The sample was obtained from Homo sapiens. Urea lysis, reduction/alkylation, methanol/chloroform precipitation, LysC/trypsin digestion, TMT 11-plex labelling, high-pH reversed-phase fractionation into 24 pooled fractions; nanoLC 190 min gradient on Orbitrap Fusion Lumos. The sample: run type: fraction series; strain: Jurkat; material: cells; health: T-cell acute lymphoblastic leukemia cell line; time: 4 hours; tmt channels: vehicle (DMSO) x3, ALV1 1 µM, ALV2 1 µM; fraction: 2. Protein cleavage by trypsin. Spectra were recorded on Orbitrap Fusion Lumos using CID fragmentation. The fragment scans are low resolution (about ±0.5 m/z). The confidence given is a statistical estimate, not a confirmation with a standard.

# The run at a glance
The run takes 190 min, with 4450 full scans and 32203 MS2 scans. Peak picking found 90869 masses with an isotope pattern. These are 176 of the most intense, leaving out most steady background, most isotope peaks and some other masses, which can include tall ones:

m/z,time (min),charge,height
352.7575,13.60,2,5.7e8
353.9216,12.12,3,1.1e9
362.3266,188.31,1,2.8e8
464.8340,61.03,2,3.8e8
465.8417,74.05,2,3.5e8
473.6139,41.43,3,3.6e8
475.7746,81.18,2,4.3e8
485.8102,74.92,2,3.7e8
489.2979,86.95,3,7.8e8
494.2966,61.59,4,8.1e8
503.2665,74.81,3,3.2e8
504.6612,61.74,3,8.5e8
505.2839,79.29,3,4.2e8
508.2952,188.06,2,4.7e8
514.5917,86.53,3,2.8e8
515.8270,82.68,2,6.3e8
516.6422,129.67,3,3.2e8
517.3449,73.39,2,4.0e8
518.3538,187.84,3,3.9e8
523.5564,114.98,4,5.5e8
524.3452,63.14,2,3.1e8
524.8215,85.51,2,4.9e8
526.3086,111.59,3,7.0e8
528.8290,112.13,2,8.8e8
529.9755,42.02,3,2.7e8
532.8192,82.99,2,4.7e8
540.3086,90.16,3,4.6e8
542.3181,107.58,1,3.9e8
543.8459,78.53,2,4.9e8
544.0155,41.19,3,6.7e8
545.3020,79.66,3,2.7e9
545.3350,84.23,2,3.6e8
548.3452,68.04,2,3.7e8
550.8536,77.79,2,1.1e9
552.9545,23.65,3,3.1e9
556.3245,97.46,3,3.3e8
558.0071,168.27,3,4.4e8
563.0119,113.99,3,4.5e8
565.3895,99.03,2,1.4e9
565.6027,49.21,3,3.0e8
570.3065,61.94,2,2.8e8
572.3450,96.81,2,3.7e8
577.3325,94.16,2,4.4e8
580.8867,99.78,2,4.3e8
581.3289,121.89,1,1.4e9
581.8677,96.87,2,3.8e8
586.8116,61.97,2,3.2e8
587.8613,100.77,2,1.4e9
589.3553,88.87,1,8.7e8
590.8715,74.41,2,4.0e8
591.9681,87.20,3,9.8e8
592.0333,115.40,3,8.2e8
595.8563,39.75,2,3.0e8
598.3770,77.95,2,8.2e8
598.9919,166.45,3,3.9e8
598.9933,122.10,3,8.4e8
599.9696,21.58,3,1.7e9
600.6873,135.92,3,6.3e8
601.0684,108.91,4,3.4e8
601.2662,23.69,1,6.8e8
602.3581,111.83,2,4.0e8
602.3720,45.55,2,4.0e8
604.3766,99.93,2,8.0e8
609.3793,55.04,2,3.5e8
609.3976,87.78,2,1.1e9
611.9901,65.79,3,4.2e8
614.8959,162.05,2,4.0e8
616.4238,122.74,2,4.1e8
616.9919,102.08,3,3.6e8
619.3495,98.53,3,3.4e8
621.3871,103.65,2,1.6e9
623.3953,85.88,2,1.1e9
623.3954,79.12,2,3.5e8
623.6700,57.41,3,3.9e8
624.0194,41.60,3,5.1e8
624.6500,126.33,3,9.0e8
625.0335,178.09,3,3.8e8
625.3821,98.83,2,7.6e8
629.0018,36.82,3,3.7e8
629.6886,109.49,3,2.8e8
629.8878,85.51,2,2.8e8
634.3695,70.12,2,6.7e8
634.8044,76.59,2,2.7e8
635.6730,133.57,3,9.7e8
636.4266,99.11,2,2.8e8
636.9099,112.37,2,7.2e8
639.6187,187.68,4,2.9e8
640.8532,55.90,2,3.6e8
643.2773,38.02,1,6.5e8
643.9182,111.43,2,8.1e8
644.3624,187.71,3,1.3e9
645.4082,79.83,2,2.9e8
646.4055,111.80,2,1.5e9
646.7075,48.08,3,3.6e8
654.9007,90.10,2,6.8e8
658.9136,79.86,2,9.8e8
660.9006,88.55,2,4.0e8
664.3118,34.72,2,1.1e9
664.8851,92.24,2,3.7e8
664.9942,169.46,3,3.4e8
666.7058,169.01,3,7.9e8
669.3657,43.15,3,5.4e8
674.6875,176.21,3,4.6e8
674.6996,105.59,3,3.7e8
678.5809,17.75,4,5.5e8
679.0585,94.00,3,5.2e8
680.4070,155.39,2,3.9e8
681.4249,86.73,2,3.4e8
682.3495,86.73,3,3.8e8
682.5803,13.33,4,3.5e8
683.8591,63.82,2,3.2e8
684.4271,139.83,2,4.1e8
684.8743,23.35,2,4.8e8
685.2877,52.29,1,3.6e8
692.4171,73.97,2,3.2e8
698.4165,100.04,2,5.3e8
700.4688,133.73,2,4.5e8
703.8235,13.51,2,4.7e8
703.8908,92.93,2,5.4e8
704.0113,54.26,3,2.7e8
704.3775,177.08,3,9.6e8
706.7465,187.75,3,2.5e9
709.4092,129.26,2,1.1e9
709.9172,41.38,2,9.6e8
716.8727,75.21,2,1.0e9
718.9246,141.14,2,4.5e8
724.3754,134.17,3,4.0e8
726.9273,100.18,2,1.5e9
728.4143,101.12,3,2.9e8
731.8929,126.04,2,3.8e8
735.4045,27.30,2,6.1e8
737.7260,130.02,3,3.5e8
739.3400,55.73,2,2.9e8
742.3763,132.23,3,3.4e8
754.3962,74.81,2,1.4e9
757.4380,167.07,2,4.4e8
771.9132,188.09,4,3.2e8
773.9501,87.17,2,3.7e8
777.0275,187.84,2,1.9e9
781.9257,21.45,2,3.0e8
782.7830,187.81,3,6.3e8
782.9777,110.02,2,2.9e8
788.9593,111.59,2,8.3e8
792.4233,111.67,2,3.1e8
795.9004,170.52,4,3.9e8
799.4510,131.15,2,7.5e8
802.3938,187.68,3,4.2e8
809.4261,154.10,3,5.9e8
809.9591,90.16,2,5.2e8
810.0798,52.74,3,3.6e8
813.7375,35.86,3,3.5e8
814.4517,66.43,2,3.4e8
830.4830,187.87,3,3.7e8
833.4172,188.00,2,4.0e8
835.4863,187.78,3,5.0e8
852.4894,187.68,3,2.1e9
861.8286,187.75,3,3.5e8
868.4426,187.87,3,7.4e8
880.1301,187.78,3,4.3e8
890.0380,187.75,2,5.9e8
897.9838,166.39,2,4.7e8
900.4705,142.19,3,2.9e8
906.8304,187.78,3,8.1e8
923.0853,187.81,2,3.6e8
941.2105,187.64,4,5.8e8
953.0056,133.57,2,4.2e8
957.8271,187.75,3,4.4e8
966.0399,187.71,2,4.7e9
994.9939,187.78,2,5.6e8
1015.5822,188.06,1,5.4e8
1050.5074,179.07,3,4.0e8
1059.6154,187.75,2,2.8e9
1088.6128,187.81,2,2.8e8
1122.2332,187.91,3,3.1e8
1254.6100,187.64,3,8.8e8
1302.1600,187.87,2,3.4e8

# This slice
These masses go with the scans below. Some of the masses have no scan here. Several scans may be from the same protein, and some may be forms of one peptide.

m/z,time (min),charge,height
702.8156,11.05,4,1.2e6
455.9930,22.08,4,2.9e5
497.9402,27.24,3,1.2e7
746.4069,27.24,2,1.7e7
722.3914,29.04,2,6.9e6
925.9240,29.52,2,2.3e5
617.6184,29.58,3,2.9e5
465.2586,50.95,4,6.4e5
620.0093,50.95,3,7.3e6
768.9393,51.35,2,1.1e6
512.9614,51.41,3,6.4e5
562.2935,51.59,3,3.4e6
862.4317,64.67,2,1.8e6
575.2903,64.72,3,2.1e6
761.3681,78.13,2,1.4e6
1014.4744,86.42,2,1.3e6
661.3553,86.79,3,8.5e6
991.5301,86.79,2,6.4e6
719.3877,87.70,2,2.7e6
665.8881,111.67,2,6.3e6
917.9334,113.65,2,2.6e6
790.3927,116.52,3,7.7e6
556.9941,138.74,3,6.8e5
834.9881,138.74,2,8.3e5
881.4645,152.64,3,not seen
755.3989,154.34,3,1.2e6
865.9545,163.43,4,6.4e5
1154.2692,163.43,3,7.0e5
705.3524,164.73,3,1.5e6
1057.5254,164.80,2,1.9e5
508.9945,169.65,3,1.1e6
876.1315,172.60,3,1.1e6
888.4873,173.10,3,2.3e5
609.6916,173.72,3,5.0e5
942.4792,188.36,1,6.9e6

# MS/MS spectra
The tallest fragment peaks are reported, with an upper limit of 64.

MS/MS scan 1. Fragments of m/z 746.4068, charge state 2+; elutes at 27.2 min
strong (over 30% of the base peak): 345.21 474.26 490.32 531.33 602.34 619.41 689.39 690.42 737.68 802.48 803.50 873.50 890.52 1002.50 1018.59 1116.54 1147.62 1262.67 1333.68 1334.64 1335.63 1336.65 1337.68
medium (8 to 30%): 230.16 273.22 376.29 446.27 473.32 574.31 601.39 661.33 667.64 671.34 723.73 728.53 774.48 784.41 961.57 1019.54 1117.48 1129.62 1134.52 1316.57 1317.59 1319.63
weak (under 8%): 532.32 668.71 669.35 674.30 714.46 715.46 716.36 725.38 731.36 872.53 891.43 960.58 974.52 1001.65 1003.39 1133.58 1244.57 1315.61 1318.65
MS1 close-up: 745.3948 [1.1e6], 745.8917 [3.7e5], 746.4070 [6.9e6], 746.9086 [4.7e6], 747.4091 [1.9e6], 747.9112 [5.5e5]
Proposed peptides:
1) [TMT6plex]-DEGASLAENK[TMT6plex] (0.99)
Source protein: Tetratricopeptide repeat protein 33 (TTC33, Q6PID6)
Peaks accounted for:
m/z 376.29: y1
m/z 490.32: y2
m/z 619.41: y3
m/z 690.42: y4
m/z 803.50: y5
m/z 890.52: y6
m/z 961.57: y7
m/z 1018.59: y8
m/z 1147.62: y9
m/z 345.21: b1
m/z 474.26: b2
m/z 531.33: b3
m/z 602.34: b4
m/z 689.39: b5
m/z 802.48: b6
m/z 873.50: b7
m/z 1002.50: b8
m/z 1116.54: b9
m/z 473.32: y2-17
m/z 601.39: y3-18
m/z 872.53: y6-18
m/z 1001.65: y8-17
m/z 1129.62: y9-18
m/z 671.34: b5-18
m/z 784.41: b6-18
m/z 446.27: a2
m/z 661.33: a5
m/z 774.48: a6
m/z 974.52: a8
m/z 574.31: a4 or y9^2
m/z 737.68: precursor-18^2
m/z 532.32: b3 isotope
m/z 891.43: y6 isotope
m/z 1003.39: b8 isotope
m/z 1019.54: y8 isotope
m/z 1117.48: b9 isotope

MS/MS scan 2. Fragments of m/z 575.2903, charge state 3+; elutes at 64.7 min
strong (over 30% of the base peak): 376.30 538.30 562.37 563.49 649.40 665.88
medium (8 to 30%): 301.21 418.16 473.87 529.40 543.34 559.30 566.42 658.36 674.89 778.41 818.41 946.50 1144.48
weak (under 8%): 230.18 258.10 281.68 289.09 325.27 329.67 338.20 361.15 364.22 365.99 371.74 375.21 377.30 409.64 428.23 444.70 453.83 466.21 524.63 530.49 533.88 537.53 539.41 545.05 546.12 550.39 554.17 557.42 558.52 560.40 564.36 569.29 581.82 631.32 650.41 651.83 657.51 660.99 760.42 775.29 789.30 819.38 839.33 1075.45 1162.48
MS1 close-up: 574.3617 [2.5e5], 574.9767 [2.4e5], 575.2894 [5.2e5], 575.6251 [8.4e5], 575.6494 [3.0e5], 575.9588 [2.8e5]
Proposed peptides:
1) [TMT6plex]-APMEC[Carbamidomethyl]QESWK[TMT6plex] (0.99)
Source protein: Hyaluronan mediated motility receptor (HMMR, O75330)
Peaks accounted for:
m/z 376.30: y1
m/z 562.37: y2
m/z 281.68: y2^2
m/z 649.40: y3
m/z 778.41: y4
m/z 453.83: y5^2
m/z 533.88: y6^2
m/z 301.21: b1
m/z 658.36: b4
m/z 818.41: b5
m/z 946.50: b6
m/z 473.87: b6^2
m/z 1075.45: b7
m/z 538.30: b7^2
m/z 1162.48: b8
m/z 581.82: b8^2
m/z 674.89: b9^2
m/z 760.42: y4-18
m/z 1144.48: b8-18
m/z 665.88: b9-18^2
m/z 529.40: b3 or b7-18^2
m/z 377.30: y1 isotope
m/z 650.41: y3 isotope
m/z 819.38: b5 isotope

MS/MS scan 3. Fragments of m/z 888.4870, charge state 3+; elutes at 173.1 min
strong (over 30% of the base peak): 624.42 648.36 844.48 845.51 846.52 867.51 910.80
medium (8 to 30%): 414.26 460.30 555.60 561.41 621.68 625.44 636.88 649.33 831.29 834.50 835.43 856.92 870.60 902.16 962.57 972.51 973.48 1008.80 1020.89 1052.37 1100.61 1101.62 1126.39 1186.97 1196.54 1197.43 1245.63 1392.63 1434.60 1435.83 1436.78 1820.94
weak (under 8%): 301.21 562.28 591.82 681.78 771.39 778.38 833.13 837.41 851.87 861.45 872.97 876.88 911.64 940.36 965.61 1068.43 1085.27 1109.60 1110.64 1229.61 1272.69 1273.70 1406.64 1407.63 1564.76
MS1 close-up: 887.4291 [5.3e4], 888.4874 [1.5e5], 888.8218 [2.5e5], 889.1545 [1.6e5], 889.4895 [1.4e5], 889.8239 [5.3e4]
Proposed peptides:
1) [TMT6plex]-AIPLPIQM[Oxidation]YYQQQPVSTSVVR (0.99)
Source protein: AT-rich interactive domain-containing protein 2 (ARID2, Q68CP9)
Peaks accounted for:
m/z 460.30: y4
m/z 561.41: y5
m/z 648.36: y6
m/z 844.48: y8
m/z 972.51: y9
m/z 1100.61: y10
m/z 778.38: y13^2
m/z 851.87: y14^2
m/z 1020.89: y17^2
m/z 301.21: b1
m/z 414.26: b2
m/z 624.42: b4
m/z 834.50: b6
m/z 962.57: b7
m/z 1109.60: b8
m/z 555.60: b8^2
m/z 1272.69: b9
m/z 636.88: b9^2
m/z 910.80: b13^2
m/z 1008.80: b15^2
m/z 1052.37: b16^2
m/z 1245.63: b20^2
m/z 837.41: b12-18^2
m/z 625.44: b4 isotope
m/z 649.33: y6 isotope
m/z 845.51: y8 isotope
m/z 973.48: y9 isotope
m/z 1101.62: y10 isotope
m/z 1110.64: b8 isotope

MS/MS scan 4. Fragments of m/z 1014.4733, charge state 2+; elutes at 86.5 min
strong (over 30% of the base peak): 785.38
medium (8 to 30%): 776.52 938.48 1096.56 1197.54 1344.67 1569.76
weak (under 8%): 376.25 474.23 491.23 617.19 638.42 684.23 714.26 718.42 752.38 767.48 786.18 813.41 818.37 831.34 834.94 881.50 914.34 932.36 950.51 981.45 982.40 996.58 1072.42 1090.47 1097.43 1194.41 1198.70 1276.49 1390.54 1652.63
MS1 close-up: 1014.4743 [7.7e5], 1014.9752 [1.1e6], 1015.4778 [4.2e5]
Proposed peptides:
1) EDDVPQFTSAGENFDK[TMT6plex] (0.99)
Source protein: Cytosol aminopeptidase (LAP3, P28838)
Peaks accounted for:
m/z 376.25: y1
m/z 638.42: y3
m/z 752.38: y4
m/z 881.50: y5
m/z 938.48: y6
m/z 1096.56: y8
m/z 1197.54: y9
m/z 1344.67: y10
m/z 1569.76: y12
m/z 785.38: y12^2
m/z 834.94: y13^2
m/z 684.23: b6
m/z 831.34: b7
m/z 932.36: b8
m/z 1090.47: b10
m/z 1276.49: b12
m/z 1390.54: b13
m/z 1652.63: b15
m/z 776.52: y12-18^2
m/z 914.34: b8-18
m/z 1072.42: b10-18
m/z 1097.43: y8 isotope
m/z 1198.70: y9 isotope

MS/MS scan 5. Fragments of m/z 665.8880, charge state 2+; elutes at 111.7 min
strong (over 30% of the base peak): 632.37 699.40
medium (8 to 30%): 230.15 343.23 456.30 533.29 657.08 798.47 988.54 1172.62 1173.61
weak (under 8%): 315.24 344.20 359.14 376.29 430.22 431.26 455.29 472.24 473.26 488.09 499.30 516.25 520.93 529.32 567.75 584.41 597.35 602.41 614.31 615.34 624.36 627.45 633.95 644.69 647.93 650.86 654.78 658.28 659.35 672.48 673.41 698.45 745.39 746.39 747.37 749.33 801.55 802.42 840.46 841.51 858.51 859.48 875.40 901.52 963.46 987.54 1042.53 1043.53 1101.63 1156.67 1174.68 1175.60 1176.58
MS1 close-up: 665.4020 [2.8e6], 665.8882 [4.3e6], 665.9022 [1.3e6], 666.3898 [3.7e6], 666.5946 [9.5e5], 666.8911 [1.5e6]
Proposed peptides:
1) [TMT6plex]-ILQDVPFNR (0.99)
Source protein: Protein zyg-11 homolog B (ZYG11B, Q9C0D3)
Peaks accounted for:
m/z 533.29: y4
m/z 632.37: y5
m/z 747.37: y6
m/z 875.40: y7
m/z 988.54: y8
m/z 343.23: b1
m/z 456.30: b2
m/z 584.41: b3
m/z 699.40: b4
m/z 798.47: b5
m/z 1042.53: b7
m/z 1156.67: b8
m/z 516.25: y4-17
m/z 614.31: y5-18
m/z 615.34: y5-17
m/z 315.24: a1
m/z 657.08: precursor-18^2
m/z 1043.53: b7 isotope

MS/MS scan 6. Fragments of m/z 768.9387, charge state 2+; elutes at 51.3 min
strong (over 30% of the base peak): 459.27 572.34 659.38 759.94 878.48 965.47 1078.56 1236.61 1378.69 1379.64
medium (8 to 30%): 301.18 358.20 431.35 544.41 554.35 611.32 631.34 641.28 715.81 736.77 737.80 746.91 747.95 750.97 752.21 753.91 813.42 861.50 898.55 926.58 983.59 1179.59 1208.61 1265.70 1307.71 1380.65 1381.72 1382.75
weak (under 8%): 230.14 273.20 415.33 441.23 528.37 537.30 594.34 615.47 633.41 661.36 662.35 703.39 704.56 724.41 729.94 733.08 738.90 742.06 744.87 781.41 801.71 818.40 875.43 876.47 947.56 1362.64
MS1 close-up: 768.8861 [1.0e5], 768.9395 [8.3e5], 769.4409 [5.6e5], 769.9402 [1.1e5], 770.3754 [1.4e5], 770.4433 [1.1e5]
Proposed peptides:
1) [TMT6plex]-AGTLSPGLGPQGPR (0.99)
Source protein: Inositol-pentakisphosphate 2-kinase (IPPK, Q9H8X2)
Peaks accounted for:
m/z 611.32: y6
m/z 724.41: y7
m/z 781.41: y8
m/z 878.48: y9
m/z 965.47: y10
m/z 1078.56: y11
m/z 1179.59: y12
m/z 1236.61: y13
m/z 301.18: b1
m/z 358.20: b2
m/z 459.27: b3
m/z 572.34: b4
m/z 659.38: b5
m/z 813.42: b7
m/z 926.58: b8
m/z 983.59: b9
m/z 1208.61: b11
m/z 1265.70: b12
m/z 1362.64: b13
m/z 537.30: y5-17
m/z 594.34: y6-17
m/z 861.50: y9-17
m/z 947.56: y10-18
m/z 441.23: b3-18
m/z 641.28: b5-18
m/z 273.20: a1
m/z 431.35: a3
m/z 544.41: a4
m/z 631.34: a5
m/z 898.55: a8
m/z 554.35: b4-18 or y5
m/z 759.94: precursor-18^2

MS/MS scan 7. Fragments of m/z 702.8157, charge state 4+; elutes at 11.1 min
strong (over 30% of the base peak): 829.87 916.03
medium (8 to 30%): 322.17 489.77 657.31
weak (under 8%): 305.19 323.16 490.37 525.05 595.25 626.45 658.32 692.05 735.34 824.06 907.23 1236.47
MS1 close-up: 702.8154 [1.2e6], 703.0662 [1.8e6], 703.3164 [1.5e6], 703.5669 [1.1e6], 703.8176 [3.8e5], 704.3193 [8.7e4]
Proposed peptides:
1) [TMT6plex]-NSC[Carbamidomethyl]NQC[Carbamidomethyl]NEPRPEDSRPSGGDFR (0.60)
Source protein: TATA-binding protein-associated factor 2N (TAF15, Q92804), if the peptide is right
Peaks accounted for:
m/z 322.17: y2
m/z 735.34: y7
m/z 489.77: y9^2
m/z 1236.47: b8
m/z 916.03: b13^2
m/z 692.05: b15^3
m/z 829.87: b20^3

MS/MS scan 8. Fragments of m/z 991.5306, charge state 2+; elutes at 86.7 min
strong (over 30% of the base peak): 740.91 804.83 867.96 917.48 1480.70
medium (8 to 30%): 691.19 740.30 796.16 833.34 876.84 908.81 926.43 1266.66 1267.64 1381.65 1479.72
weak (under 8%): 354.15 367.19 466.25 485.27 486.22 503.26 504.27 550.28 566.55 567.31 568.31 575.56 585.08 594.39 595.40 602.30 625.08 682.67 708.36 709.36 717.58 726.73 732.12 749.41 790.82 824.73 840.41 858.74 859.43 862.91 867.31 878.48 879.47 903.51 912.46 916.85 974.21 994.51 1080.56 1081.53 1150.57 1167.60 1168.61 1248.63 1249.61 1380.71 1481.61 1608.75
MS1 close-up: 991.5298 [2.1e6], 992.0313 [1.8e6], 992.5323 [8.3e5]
Proposed peptides:
1) [TMT6plex]-HVQNGLDSSVNVQGSVL (0.99)
Source protein: Pre-mRNA-splicing regulator WTAP (WTAP, Q15007)
Peaks accounted for:
m/z 503.26: y5
m/z 602.30: y6
m/z 367.19: b1
m/z 466.25: b2
m/z 594.39: b3
m/z 708.36: b4
m/z 878.48: b6
m/z 1080.56: b8
m/z 1167.60: b9
m/z 1266.66: b10
m/z 1380.71: b11
m/z 1479.72: b12
m/z 740.30: b12^2
m/z 804.83: b13^2
m/z 833.34: b14^2
m/z 876.84: b15^2
m/z 926.43: b16^2
m/z 485.27: y5-18
m/z 1150.57: b9-17
m/z 1248.63: b10-18
m/z 1249.61: b10-17
m/z 691.19: b4-17 or b11^2
m/z 504.27: y5 isotope
m/z 595.40: b3 isotope
m/z 709.36: b4 isotope

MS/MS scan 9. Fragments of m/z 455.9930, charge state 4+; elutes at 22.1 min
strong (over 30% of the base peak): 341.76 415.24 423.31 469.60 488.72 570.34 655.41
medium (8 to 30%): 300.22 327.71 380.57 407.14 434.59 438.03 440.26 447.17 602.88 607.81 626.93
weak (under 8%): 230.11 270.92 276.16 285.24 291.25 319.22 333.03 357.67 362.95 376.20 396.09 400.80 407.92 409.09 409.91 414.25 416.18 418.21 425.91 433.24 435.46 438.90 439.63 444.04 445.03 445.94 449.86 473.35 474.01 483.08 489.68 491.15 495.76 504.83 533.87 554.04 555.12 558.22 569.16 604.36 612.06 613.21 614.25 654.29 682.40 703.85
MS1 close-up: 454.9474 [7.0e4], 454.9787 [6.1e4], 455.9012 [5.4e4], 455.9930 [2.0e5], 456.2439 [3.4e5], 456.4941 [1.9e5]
Proposed peptides:
1) K[TMT6plex]GPGLYYVDEHGTR (0.95)
Source protein: Proteasome subunit beta type-8 (PSMB8, P28062)
Peaks accounted for:
m/z 276.16: y2
m/z 300.22: y5^2
m/z 407.14: y7^2
m/z 570.34: y9^2
m/z 380.57: y9^3
m/z 626.93: y10^2
m/z 655.41: y11^2
m/z 469.60: y12^3
m/z 415.24: b2
m/z 682.40: b5
m/z 341.76: b5^2
m/z 423.31: b6^2
m/z 602.88: b9-18^2
m/z 488.72: y8^2 or y13^3
m/z 416.18: b2 isotope

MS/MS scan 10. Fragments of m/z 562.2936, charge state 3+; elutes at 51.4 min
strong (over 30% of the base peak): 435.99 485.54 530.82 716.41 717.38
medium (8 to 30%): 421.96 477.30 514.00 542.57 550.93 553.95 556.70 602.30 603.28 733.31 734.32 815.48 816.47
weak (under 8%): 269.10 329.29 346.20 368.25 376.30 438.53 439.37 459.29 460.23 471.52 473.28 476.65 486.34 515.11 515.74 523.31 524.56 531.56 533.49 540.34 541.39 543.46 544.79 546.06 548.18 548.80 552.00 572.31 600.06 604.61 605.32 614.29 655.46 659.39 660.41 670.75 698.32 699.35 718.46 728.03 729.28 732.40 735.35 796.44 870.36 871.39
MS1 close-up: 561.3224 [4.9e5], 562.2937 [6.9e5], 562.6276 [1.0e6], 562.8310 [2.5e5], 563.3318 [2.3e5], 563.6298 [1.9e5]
Proposed peptides:
1) [TMT6plex]-ENEMHVGSLLNGR (0.99)
Source protein: AT-rich interactive domain-containing protein 2 (ARID2, Q68CP9)
Peaks accounted for:
m/z 346.20: y3
m/z 459.29: y4
m/z 572.31: y5
m/z 659.39: y6
m/z 716.41: y7
m/z 815.48: y8
m/z 542.57: y10^2
m/z 473.28: b2
m/z 602.30: b3
m/z 733.31: b4
m/z 870.36: b5
m/z 435.99: b5^2
m/z 485.54: b6^2
m/z 514.00: b7^2

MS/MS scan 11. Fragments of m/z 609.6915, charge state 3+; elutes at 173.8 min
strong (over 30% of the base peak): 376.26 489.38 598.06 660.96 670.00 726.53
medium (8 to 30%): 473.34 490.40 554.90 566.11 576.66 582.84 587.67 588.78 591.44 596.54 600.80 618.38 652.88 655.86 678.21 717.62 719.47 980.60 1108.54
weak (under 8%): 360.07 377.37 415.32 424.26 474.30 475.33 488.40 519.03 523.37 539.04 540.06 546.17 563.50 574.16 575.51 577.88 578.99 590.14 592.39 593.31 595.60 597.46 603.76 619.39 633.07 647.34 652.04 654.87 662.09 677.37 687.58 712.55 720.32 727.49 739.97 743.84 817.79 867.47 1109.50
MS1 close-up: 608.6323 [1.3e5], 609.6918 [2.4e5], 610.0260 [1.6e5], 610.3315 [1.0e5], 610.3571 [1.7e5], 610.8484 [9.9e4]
Proposed peptides:
1) LNLLHEFLQTEIK[TMT6plex] (0.99)
Source protein: DNA (cytosine-5)-methyltransferase 1 (DNMT1, P26358)
Peaks accounted for:
m/z 376.26: y1
m/z 489.38: y2
m/z 618.38: y3
m/z 719.47: y4
m/z 424.26: y5^2
m/z 687.58: y9^2
m/z 591.44: b5
m/z 867.47: b7
m/z 980.60: b8
m/z 1108.54: b9
m/z 670.00: b11^2
m/z 726.53: b12^2
m/z 596.54: b10-18^2
m/z 660.96: b11-18^2
m/z 717.62: b12-18^2
m/z 377.37: y1 isotope
m/z 490.40: y2 isotope
m/z 592.39: b5 isotope
m/z 619.39: y3 isotope
m/z 1109.50: b9 isotope

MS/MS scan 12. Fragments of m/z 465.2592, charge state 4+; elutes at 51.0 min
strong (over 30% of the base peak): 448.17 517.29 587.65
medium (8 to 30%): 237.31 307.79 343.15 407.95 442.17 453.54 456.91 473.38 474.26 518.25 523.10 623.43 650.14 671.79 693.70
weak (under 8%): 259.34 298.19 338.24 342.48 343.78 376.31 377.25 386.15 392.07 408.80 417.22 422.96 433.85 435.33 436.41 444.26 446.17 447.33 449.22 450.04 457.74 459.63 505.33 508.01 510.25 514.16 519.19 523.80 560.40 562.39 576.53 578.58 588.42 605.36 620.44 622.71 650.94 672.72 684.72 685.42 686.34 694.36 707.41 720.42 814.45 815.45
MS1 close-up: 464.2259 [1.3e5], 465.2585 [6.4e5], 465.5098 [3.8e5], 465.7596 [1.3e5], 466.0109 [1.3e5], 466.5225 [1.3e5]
Proposed peptides:
1) [TMT6plex]-SEAPAEVTHFSPK[TMT6plex] (0.99)
Source protein: Tetratricopeptide repeat protein 33 (TTC33, Q6PID6)
Peaks accounted for:
m/z 376.31: y1
m/z 473.38: y2
m/z 237.31: y2^2
m/z 523.10: y7^2
m/z 587.65: y8^2
m/z 671.79: y10^2
m/z 446.17: b2
m/z 517.29: b3
m/z 307.79: b4^2
m/z 685.42: b5
m/z 814.45: b6
m/z 407.95: b6^2
m/z 576.53: b9^2
m/z 650.14: b10^2
m/z 693.70: b11^2
m/z 448.17: y10^3 or b7-18^2
m/z 377.25: y1 isotope
m/z 474.26: y2 isotope
m/z 518.25: b3 isotope

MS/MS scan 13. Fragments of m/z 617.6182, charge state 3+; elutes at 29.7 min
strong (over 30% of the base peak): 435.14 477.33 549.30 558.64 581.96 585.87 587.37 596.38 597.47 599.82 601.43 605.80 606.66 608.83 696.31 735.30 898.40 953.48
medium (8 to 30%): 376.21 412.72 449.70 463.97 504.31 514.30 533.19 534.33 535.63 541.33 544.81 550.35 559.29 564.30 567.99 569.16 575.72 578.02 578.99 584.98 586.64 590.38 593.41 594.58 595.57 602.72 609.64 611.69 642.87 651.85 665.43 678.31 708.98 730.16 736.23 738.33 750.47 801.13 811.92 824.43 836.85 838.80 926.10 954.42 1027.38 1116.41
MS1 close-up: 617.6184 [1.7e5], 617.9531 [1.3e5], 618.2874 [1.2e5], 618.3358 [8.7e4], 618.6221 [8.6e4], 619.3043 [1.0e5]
Proposed peptides:
1) [TMT6plex]-SSEYQEYGENPYR (0.99)
Source protein: Zinc finger protein 20 (ZNF20, P17024)
Peaks accounted for:
m/z 435.14: y3
m/z 549.30: y4
m/z 678.31: y5
m/z 735.30: y6
m/z 898.40: y7
m/z 449.70: y7^2
m/z 1027.38: y8
m/z 514.30: y8^2
m/z 533.19: b3
m/z 696.31: b4
m/z 824.43: b5
m/z 953.48: b6
m/z 477.33: b6^2
m/z 1116.41: b7
m/z 558.64: b7^2
m/z 587.37: b8^2
m/z 651.85: b9^2
m/z 708.98: b10^2
m/z 838.80: b12^2
m/z 376.21: a2
m/z 611.69: precursor-18^3
m/z 736.23: y6 isotope
m/z 954.42: b6 isotope

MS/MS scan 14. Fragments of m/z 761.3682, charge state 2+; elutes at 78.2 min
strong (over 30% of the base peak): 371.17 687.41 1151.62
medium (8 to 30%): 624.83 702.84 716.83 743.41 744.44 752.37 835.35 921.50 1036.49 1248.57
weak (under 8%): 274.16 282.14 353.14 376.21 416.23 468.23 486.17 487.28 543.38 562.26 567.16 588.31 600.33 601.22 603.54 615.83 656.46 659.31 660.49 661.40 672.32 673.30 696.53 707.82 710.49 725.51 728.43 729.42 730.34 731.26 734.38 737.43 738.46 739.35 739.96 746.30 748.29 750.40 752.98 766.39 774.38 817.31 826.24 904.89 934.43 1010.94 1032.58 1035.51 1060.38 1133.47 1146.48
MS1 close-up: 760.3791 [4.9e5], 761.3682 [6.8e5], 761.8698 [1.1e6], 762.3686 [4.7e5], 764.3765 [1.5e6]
Proposed peptides:
1) [TMT6plex]-GEATVSFDDPPSA (0.99)
Source protein: TATA-binding protein-associated factor 2N (TAF15, Q92804) (or a close relative)
Peaks accounted for:
m/z 274.16: y3
m/z 371.17: y4
m/z 486.17: y5
m/z 601.22: y6
m/z 748.29: y7
m/z 835.35: y8
m/z 934.43: y9
m/z 1035.51: y10
m/z 416.23: b2
m/z 487.28: b3
m/z 588.31: b4
m/z 687.41: b5
m/z 774.38: b6
m/z 921.50: b7
m/z 1036.49: b8
m/z 1151.62: b9
m/z 1248.57: b10
m/z 353.14: y4-18
m/z 468.23: y5-18
m/z 817.31: y8-18
m/z 1133.47: b9-18
m/z 659.31: a5
m/z 752.37: precursor-18^2

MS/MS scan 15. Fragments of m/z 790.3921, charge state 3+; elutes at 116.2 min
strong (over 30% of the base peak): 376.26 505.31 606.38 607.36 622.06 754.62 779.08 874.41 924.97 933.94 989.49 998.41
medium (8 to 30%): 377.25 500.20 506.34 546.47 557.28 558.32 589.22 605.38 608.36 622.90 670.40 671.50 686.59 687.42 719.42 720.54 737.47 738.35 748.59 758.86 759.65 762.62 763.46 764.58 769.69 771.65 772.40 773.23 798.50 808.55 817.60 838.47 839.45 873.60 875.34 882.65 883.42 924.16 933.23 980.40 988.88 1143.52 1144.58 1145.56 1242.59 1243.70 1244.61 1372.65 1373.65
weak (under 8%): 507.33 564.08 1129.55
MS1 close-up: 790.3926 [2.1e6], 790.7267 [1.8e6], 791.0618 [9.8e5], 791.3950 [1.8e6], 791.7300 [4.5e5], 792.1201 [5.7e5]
Proposed peptides:
1) [TMT6plex]-DVILQDDDVEC[Carbamidomethyl]TMTEK[TMT6plex] (0.99)
Source protein: Protein kinase C eta type (PRKCH, P24723)
Peaks accounted for:
m/z 376.26: y1
m/z 505.31: y2
m/z 606.38: y3
m/z 737.47: y4
m/z 838.47: y5
m/z 998.41: y6
m/z 557.28: b3
m/z 670.40: b4
m/z 798.50: b5
m/z 1143.52: b8
m/z 1242.59: b9
m/z 622.06: b9^2
m/z 686.59: b10^2
m/z 882.65: b13^2
m/z 933.23: b14^2
m/z 719.42: y4-18
m/z 873.60: b13-18^2
m/z 377.25: y1 isotope
m/z 558.32: b3 isotope

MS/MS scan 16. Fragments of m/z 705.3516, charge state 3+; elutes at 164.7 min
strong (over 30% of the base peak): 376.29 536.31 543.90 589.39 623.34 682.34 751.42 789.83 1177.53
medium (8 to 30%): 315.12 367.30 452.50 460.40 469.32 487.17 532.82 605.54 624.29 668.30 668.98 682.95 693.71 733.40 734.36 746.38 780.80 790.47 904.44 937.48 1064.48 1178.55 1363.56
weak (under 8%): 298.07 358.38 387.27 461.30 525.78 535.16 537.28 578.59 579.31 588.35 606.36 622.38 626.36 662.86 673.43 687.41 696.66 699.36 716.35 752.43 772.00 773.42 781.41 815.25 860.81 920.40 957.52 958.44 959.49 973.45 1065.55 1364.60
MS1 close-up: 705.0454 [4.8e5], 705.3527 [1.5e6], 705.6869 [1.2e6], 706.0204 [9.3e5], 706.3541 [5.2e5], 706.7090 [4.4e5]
Proposed peptides:
1) [TMT6plex]-PGQNFMC[Carbamidomethyl]LWQSC[Carbamidomethyl]K[TMT6plex] (0.99)
Source protein: AT-rich interactive domain-containing protein 2 (ARID2, Q68CP9)
Peaks accounted for:
m/z 376.29: y1
m/z 536.31: y2
m/z 623.34: y3
m/z 751.42: y4
m/z 937.48: y5
m/z 469.32: y5^2
m/z 525.78: y6^2
m/z 626.36: b4
m/z 773.42: b5
m/z 904.44: b6
m/z 1064.48: b7
m/z 532.82: b7^2
m/z 1177.53: b8
m/z 589.39: b8^2
m/z 1363.56: b9
m/z 682.34: b9^2
m/z 746.38: b10^2
m/z 789.83: b11^2
m/z 733.40: y4-18
m/z 920.40: y5-17
m/z 673.43: b9-18^2
m/z 780.80: b11-18^2
m/z 699.36: precursor-18^3
m/z 537.28: y2 isotope
m/z 624.29: y3 isotope
m/z 752.43: y4 isotope
m/z 1065.55: b7 isotope
m/z 1178.55: b8 isotope
m/z 1364.60: b9 isotope

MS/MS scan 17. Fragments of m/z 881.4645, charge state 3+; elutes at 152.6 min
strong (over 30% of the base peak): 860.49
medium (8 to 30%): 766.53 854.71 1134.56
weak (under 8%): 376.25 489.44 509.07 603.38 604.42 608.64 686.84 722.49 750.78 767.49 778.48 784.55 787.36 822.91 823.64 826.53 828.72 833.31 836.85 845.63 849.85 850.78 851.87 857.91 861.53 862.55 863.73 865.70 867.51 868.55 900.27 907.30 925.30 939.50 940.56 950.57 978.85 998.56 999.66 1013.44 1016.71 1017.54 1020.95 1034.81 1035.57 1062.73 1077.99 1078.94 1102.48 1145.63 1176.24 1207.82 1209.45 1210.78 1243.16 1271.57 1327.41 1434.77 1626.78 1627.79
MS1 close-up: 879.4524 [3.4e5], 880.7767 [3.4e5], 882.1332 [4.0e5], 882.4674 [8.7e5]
Proposed peptides:
1) [TMT6plex]-YC[Carbamidomethyl]SM[Oxidation]LIEEGGLQHLYNIK[TMT6plex] (0.99)
Source protein: Protein zyg-11 homolog B (ZYG11B, Q9C0D3)
Peaks accounted for:
m/z 376.25: y1
m/z 603.38: y3
m/z 766.53: y4
m/z 1016.71: y6
m/z 509.07: y6^2
m/z 787.36: b4
m/z 900.27: b5
m/z 1013.44: b6
m/z 1271.57: b8
m/z 1626.78: b12
m/z 1134.56: b17^2
m/z 999.66: y6-17
m/z 767.49: y4 isotope
m/z 1017.54: y6 isotope
m/z 1627.79: b12 isotope

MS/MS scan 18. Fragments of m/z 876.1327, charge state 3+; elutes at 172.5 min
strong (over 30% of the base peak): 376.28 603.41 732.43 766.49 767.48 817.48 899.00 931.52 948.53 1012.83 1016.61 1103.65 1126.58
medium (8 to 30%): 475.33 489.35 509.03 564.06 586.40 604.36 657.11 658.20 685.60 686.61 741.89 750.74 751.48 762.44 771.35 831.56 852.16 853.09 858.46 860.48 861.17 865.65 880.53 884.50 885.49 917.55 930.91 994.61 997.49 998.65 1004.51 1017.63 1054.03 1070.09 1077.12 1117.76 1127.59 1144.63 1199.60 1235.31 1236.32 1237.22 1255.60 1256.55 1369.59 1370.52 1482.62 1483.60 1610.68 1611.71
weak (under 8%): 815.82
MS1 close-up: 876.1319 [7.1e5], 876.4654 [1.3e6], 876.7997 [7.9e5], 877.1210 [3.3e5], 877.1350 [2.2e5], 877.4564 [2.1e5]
Relative to scan 17, the neutral mass is about 16.00 Da lighter. Shared peaks include scan 17's y1, y3, y4, y6 and y6^2. Moved by the same mass: scan 17's b4 to 771.35, b5 to 884.50, b6 to 997.49, b8 to 1255.60, b12 to 1610.68.
Proposed peptides:
1) [TMT6plex]-YC[Carbamidomethyl]SMLIEEGGLQHLYNIK[TMT6plex] (0.99)
Source protein: Protein zyg-11 homolog B (ZYG11B, Q9C0D3)
Peaks accounted for:
m/z 376.28: y1
m/z 489.35: y2
m/z 603.41: y3
m/z 766.49: y4
m/z 1016.61: y6
m/z 509.03: y6^2
m/z 1144.63: y7
m/z 658.20: y9^2
m/z 686.61: y10^2
m/z 815.82: y12^2
m/z 1117.76: y17^2
m/z 771.35: b4
m/z 884.50: b5
m/z 997.49: b6
m/z 1126.58: b7
m/z 1255.60: b8
m/z 1369.59: b10
m/z 685.60: b10^2
m/z 1482.62: b11
m/z 1610.68: b12
m/z 930.91: b14^2
m/z 1012.83: b15^2
m/z 586.40: y3-17
m/z 865.65: b13-18^2
m/z 741.89: b11^2 or y11-18^2
m/z 767.48: y4 isotope
m/z 1017.63: y6 isotope
m/z 1127.59: b7 isotope
m/z 1256.55: b8 isotope
m/z 1483.60: b11 isotope

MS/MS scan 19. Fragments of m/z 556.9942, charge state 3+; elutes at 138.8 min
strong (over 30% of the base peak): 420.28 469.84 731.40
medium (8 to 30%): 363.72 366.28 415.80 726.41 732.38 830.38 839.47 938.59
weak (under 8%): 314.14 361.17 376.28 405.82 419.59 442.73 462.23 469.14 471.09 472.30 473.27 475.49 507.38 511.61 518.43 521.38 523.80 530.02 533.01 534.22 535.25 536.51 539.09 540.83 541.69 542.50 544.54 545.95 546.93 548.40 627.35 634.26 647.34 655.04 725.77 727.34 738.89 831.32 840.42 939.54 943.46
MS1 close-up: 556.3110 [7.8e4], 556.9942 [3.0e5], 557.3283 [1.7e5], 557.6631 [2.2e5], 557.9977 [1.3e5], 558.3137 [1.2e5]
Proposed peptides:
1) [TMT6plex]-PASAAVLVPLC[Carbamidomethyl]SVR (0.99)
Source protein: Mitochondrial coenzyme A diphosphatase NUDT8 (NUDT8, Q8WV74)
Peaks accounted for:
m/z 634.26: y5
m/z 731.40: y6
m/z 366.28: y6^2
m/z 830.38: y7
m/z 415.80: y7^2
m/z 943.46: y8
m/z 472.30: y8^2
m/z 627.35: b5
m/z 726.41: b6
m/z 363.72: b6^2
m/z 839.47: b7
m/z 420.28: b7^2
m/z 938.59: b8
m/z 469.84: b8^2
m/z 518.43: b9^2
m/z 548.40: y10-18^2
m/z 727.34: b6 isotope
m/z 732.38: y6 isotope
m/z 831.32: y7 isotope
m/z 840.42: b7 isotope
m/z 939.54: b8 isotope

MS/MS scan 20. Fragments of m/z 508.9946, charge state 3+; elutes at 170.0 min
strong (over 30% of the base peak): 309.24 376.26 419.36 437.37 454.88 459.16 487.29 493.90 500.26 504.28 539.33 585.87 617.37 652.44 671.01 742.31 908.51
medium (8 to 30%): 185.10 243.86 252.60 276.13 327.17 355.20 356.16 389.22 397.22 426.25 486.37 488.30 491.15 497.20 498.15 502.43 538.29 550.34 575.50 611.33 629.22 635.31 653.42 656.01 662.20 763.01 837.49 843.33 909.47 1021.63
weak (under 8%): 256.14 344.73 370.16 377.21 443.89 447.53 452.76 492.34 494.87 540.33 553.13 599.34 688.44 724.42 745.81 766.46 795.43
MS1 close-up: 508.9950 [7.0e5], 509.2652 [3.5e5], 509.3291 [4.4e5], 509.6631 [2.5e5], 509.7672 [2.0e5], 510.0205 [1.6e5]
Proposed peptides:
1) LAAVALINAAIQK[TMT6plex] (0.99)
Source protein: Ras GTPase-activating-like protein IQGAP1 (IQGAP1, P46940)
Peaks accounted for:
m/z 376.26: y1
m/z 504.28: y2
m/z 252.60: y2^2
m/z 617.37: y3
m/z 309.24: y3^2
m/z 688.44: y4
m/z 344.73: y4^2
m/z 437.37: y6^2
m/z 493.90: y7^2
m/z 550.34: y8^2
m/z 585.87: y9^2
m/z 635.31: y10^2
m/z 671.01: y11^2
m/z 185.10: b2
m/z 256.14: b3
m/z 355.20: b4
m/z 426.25: b5
m/z 539.33: b6
m/z 652.44: b7
m/z 766.46: b8
m/z 837.49: b9
m/z 419.36: b9^2
m/z 908.51: b10
m/z 454.88: b10^2
m/z 1021.63: b11
m/z 575.50: b12^2
m/z 486.37: y2-18
m/z 487.29: y2-17
m/z 599.34: y3-18
m/z 502.43: b11-18^2
m/z 327.17: a4 or b7^2
m/z 377.21: y1 isotope
m/z 488.30: y2-17 isotope
m/z 540.33: b6 isotope
m/z 653.42: b7 isotope
m/z 909.47: b10 isotope

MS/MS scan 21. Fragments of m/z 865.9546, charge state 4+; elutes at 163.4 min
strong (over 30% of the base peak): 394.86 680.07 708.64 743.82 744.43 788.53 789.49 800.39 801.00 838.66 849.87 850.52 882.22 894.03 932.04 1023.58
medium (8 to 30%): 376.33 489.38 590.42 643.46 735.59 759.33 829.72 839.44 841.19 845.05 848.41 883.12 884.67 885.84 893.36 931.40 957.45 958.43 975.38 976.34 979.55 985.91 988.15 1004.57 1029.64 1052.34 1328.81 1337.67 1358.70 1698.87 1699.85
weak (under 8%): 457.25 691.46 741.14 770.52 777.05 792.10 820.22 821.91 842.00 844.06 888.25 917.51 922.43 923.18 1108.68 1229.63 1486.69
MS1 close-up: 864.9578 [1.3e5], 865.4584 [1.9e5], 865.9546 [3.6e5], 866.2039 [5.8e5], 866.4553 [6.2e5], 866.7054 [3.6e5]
Proposed peptides:
1) [TMT6plex]-QVSVTNDGSQLGALVSPEC[Carbamidomethyl]GDLSEPTTLK[TMT6plex] (0.99)
Source protein: IQ motif and SEC7 domain-containing protein 1 (IQSEC1, Q6DN90)
Peaks accounted for:
m/z 376.33: y1
m/z 489.38: y2
m/z 590.42: y3
m/z 691.46: y4
m/z 788.53: y5
m/z 394.86: y5^2
m/z 917.51: y6
m/z 1004.57: y7
m/z 838.66: y13^2
m/z 882.22: y14^2
m/z 931.40: y15^2
m/z 988.15: y16^2
m/z 1023.58: y17^2
m/z 1052.34: y18^2
m/z 1108.68: y19^2
m/z 457.25: b2
m/z 643.46: b4
m/z 744.43: b5
m/z 1358.70: b11
m/z 680.07: b11^2
m/z 708.64: b12^2
m/z 800.39: b14^2
m/z 1698.87: b15
m/z 849.87: b15^2
m/z 893.36: b16^2
m/z 770.52: y5-18
m/z 922.43: y15-18^2
m/z 841.19: b15-18^2
m/z 884.67: b16-18^2
m/z 789.49: y5 isotope
m/z 1699.85: b15 isotope

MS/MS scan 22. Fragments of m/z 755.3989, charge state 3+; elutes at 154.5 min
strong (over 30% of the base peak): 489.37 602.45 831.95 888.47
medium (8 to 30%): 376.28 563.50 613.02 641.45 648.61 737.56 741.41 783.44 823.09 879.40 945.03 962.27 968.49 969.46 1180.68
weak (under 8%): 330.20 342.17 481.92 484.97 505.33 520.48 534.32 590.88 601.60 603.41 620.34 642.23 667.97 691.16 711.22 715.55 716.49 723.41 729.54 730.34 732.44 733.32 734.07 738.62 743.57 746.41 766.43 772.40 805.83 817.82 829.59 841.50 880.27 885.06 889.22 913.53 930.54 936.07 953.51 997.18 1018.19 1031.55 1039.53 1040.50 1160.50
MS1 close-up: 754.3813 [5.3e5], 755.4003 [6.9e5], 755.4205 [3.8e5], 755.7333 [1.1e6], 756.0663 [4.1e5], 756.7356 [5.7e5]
Proposed peptides:
1) LNNPGSTVFTEDC[Carbamidomethyl]NILLK[TMT6plex] (0.99)
Source protein: DNA (cytosine-5)-methyltransferase 1 (DNMT1, P26358)
Peaks accounted for:
m/z 376.28: y1
m/z 489.37: y2
m/z 602.45: y3
m/z 715.55: y4
m/z 829.59: y5
m/z 667.97: y9^2
m/z 741.41: y10^2
m/z 841.50: y12^2
m/z 885.06: y13^2
m/z 962.27: y15^2
m/z 342.17: b3
m/z 783.44: b8
m/z 930.54: b9
m/z 1031.55: b10
m/z 1160.50: b11
m/z 831.95: b15^2
m/z 888.47: b16^2
m/z 945.03: b17^2
m/z 823.09: b15-18^2
m/z 879.40: b16-18^2
m/z 603.41: y3 isotope

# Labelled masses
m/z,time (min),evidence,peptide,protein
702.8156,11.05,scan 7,[TMT6plex]-NSC[Carbamidomethyl]NQC[Carbamidomethyl]NEPRPEDSRPSGGDFR (uncertain),"TAF15, if the peptide is right"
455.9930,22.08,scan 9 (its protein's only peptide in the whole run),K[TMT6plex]GPGLYYVDEHGTR,PSMB8 (rests on one peptide)
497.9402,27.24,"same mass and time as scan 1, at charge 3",[TMT6plex]-DEGASLAENK[TMT6plex],TTC33
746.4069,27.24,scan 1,[TMT6plex]-DEGASLAENK[TMT6plex],TTC33
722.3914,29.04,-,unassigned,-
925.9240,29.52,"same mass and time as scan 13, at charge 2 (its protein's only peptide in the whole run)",[TMT6plex]-SSEYQEYGENPYR,ZNF20 (rests on one peptide)
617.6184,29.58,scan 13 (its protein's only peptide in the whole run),[TMT6plex]-SSEYQEYGENPYR,ZNF20 (rests on one peptide)
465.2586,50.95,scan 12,[TMT6plex]-SEAPAEVTHFSPK[TMT6plex],TTC33
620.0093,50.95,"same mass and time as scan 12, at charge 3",[TMT6plex]-SEAPAEVTHFSPK[TMT6plex],TTC33
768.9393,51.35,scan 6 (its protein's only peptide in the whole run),[TMT6plex]-AGTLSPGLGPQGPR,IPPK (rests on one peptide)
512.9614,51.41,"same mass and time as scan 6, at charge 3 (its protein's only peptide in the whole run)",[TMT6plex]-AGTLSPGLGPQGPR,IPPK (rests on one peptide)
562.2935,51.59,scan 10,[TMT6plex]-ENEMHVGSLLNGR,ARID2
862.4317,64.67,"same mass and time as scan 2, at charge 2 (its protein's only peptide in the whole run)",[TMT6plex]-APMEC[Carbamidomethyl]QESWK[TMT6plex],HMMR (rests on one peptide)
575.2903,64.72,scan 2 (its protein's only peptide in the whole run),[TMT6plex]-APMEC[Carbamidomethyl]QESWK[TMT6plex],HMMR (rests on one peptide)
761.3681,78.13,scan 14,[TMT6plex]-GEATVSFDDPPSA,TAF15 (or a close relative)
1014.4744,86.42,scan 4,EDDVPQFTSAGENFDK[TMT6plex],LAP3
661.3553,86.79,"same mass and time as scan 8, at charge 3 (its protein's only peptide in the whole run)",[TMT6plex]-HVQNGLDSSVNVQGSVL,WTAP (rests on one peptide)
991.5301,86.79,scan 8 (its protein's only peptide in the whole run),[TMT6plex]-HVQNGLDSSVNVQGSVL,WTAP (rests on one peptide)
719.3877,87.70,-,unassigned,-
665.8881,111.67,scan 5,[TMT6plex]-ILQDVPFNR,ZYG11B
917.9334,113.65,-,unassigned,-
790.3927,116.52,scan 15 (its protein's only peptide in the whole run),[TMT6plex]-DVILQDDDVEC[Carbamidomethyl]TMTEK[TMT6plex],PRKCH (rests on one peptide)
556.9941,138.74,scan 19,[TMT6plex]-PASAAVLVPLC[Carbamidomethyl]SVR,NUDT8
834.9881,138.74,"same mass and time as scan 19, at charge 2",[TMT6plex]-PASAAVLVPLC[Carbamidomethyl]SVR,NUDT8
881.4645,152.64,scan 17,[TMT6plex]-YC[Carbamidomethyl]SM[Oxidation]LIEEGGLQHLYNIK[TMT6plex],ZYG11B
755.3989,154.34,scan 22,LNNPGSTVFTEDC[Carbamidomethyl]NILLK[TMT6plex],DNMT1
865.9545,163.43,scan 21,[TMT6plex]-QVSVTNDGSQLGALVSPEC[Carbamidomethyl]GDLSEPTTLK[TMT6plex],IQSEC1
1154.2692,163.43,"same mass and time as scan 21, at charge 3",[TMT6plex]-QVSVTNDGSQLGALVSPEC[Carbamidomethyl]GDLSEPTTLK[TMT6plex],IQSEC1
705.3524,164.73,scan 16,[TMT6plex]-PGQNFMC[Carbamidomethyl]LWQSC[Carbamidomethyl]K[TMT6plex],ARID2
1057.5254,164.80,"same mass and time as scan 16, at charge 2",[TMT6plex]-PGQNFMC[Carbamidomethyl]LWQSC[Carbamidomethyl]K[TMT6plex],ARID2
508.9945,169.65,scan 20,LAAVALINAAIQK[TMT6plex],IQGAP1
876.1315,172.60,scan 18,[TMT6plex]-YC[Carbamidomethyl]SMLIEEGGLQHLYNIK[TMT6plex],ZYG11B
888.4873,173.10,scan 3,[TMT6plex]-AIPLPIQM[Oxidation]YYQQQPVSTSVVR,ARID2
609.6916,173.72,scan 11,LNLLHEFLQTEIK[TMT6plex],DNMT1
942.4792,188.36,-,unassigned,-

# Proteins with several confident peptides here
- Scans 1 and 12: 2 peptides of Tetratricopeptide repeat protein 33 (TTC33, Q6PID6). These scans cover residues 64-73 and 187-199 of its 262 residues.
- Scans 3, 10 and 16: 3 peptides of AT-rich interactive domain-containing protein 2 (ARID2, Q68CP9). These scans cover residues 603-623, 1285-1297 and 1628-1640 of its 1835 residues.
- Scans 5, 17 and 18: 2 peptides of Protein zyg-11 homolog B (ZYG11B, Q9C0D3). These scans cover residues 437-445 and 685-702 of its 744 residues.
- Scans 11 and 22: 2 peptides of DNA (cytosine-5)-methyltransferase 1 (DNMT1, P26358). These scans cover residues 46-58 and 1179-1196 of its 1616 residues.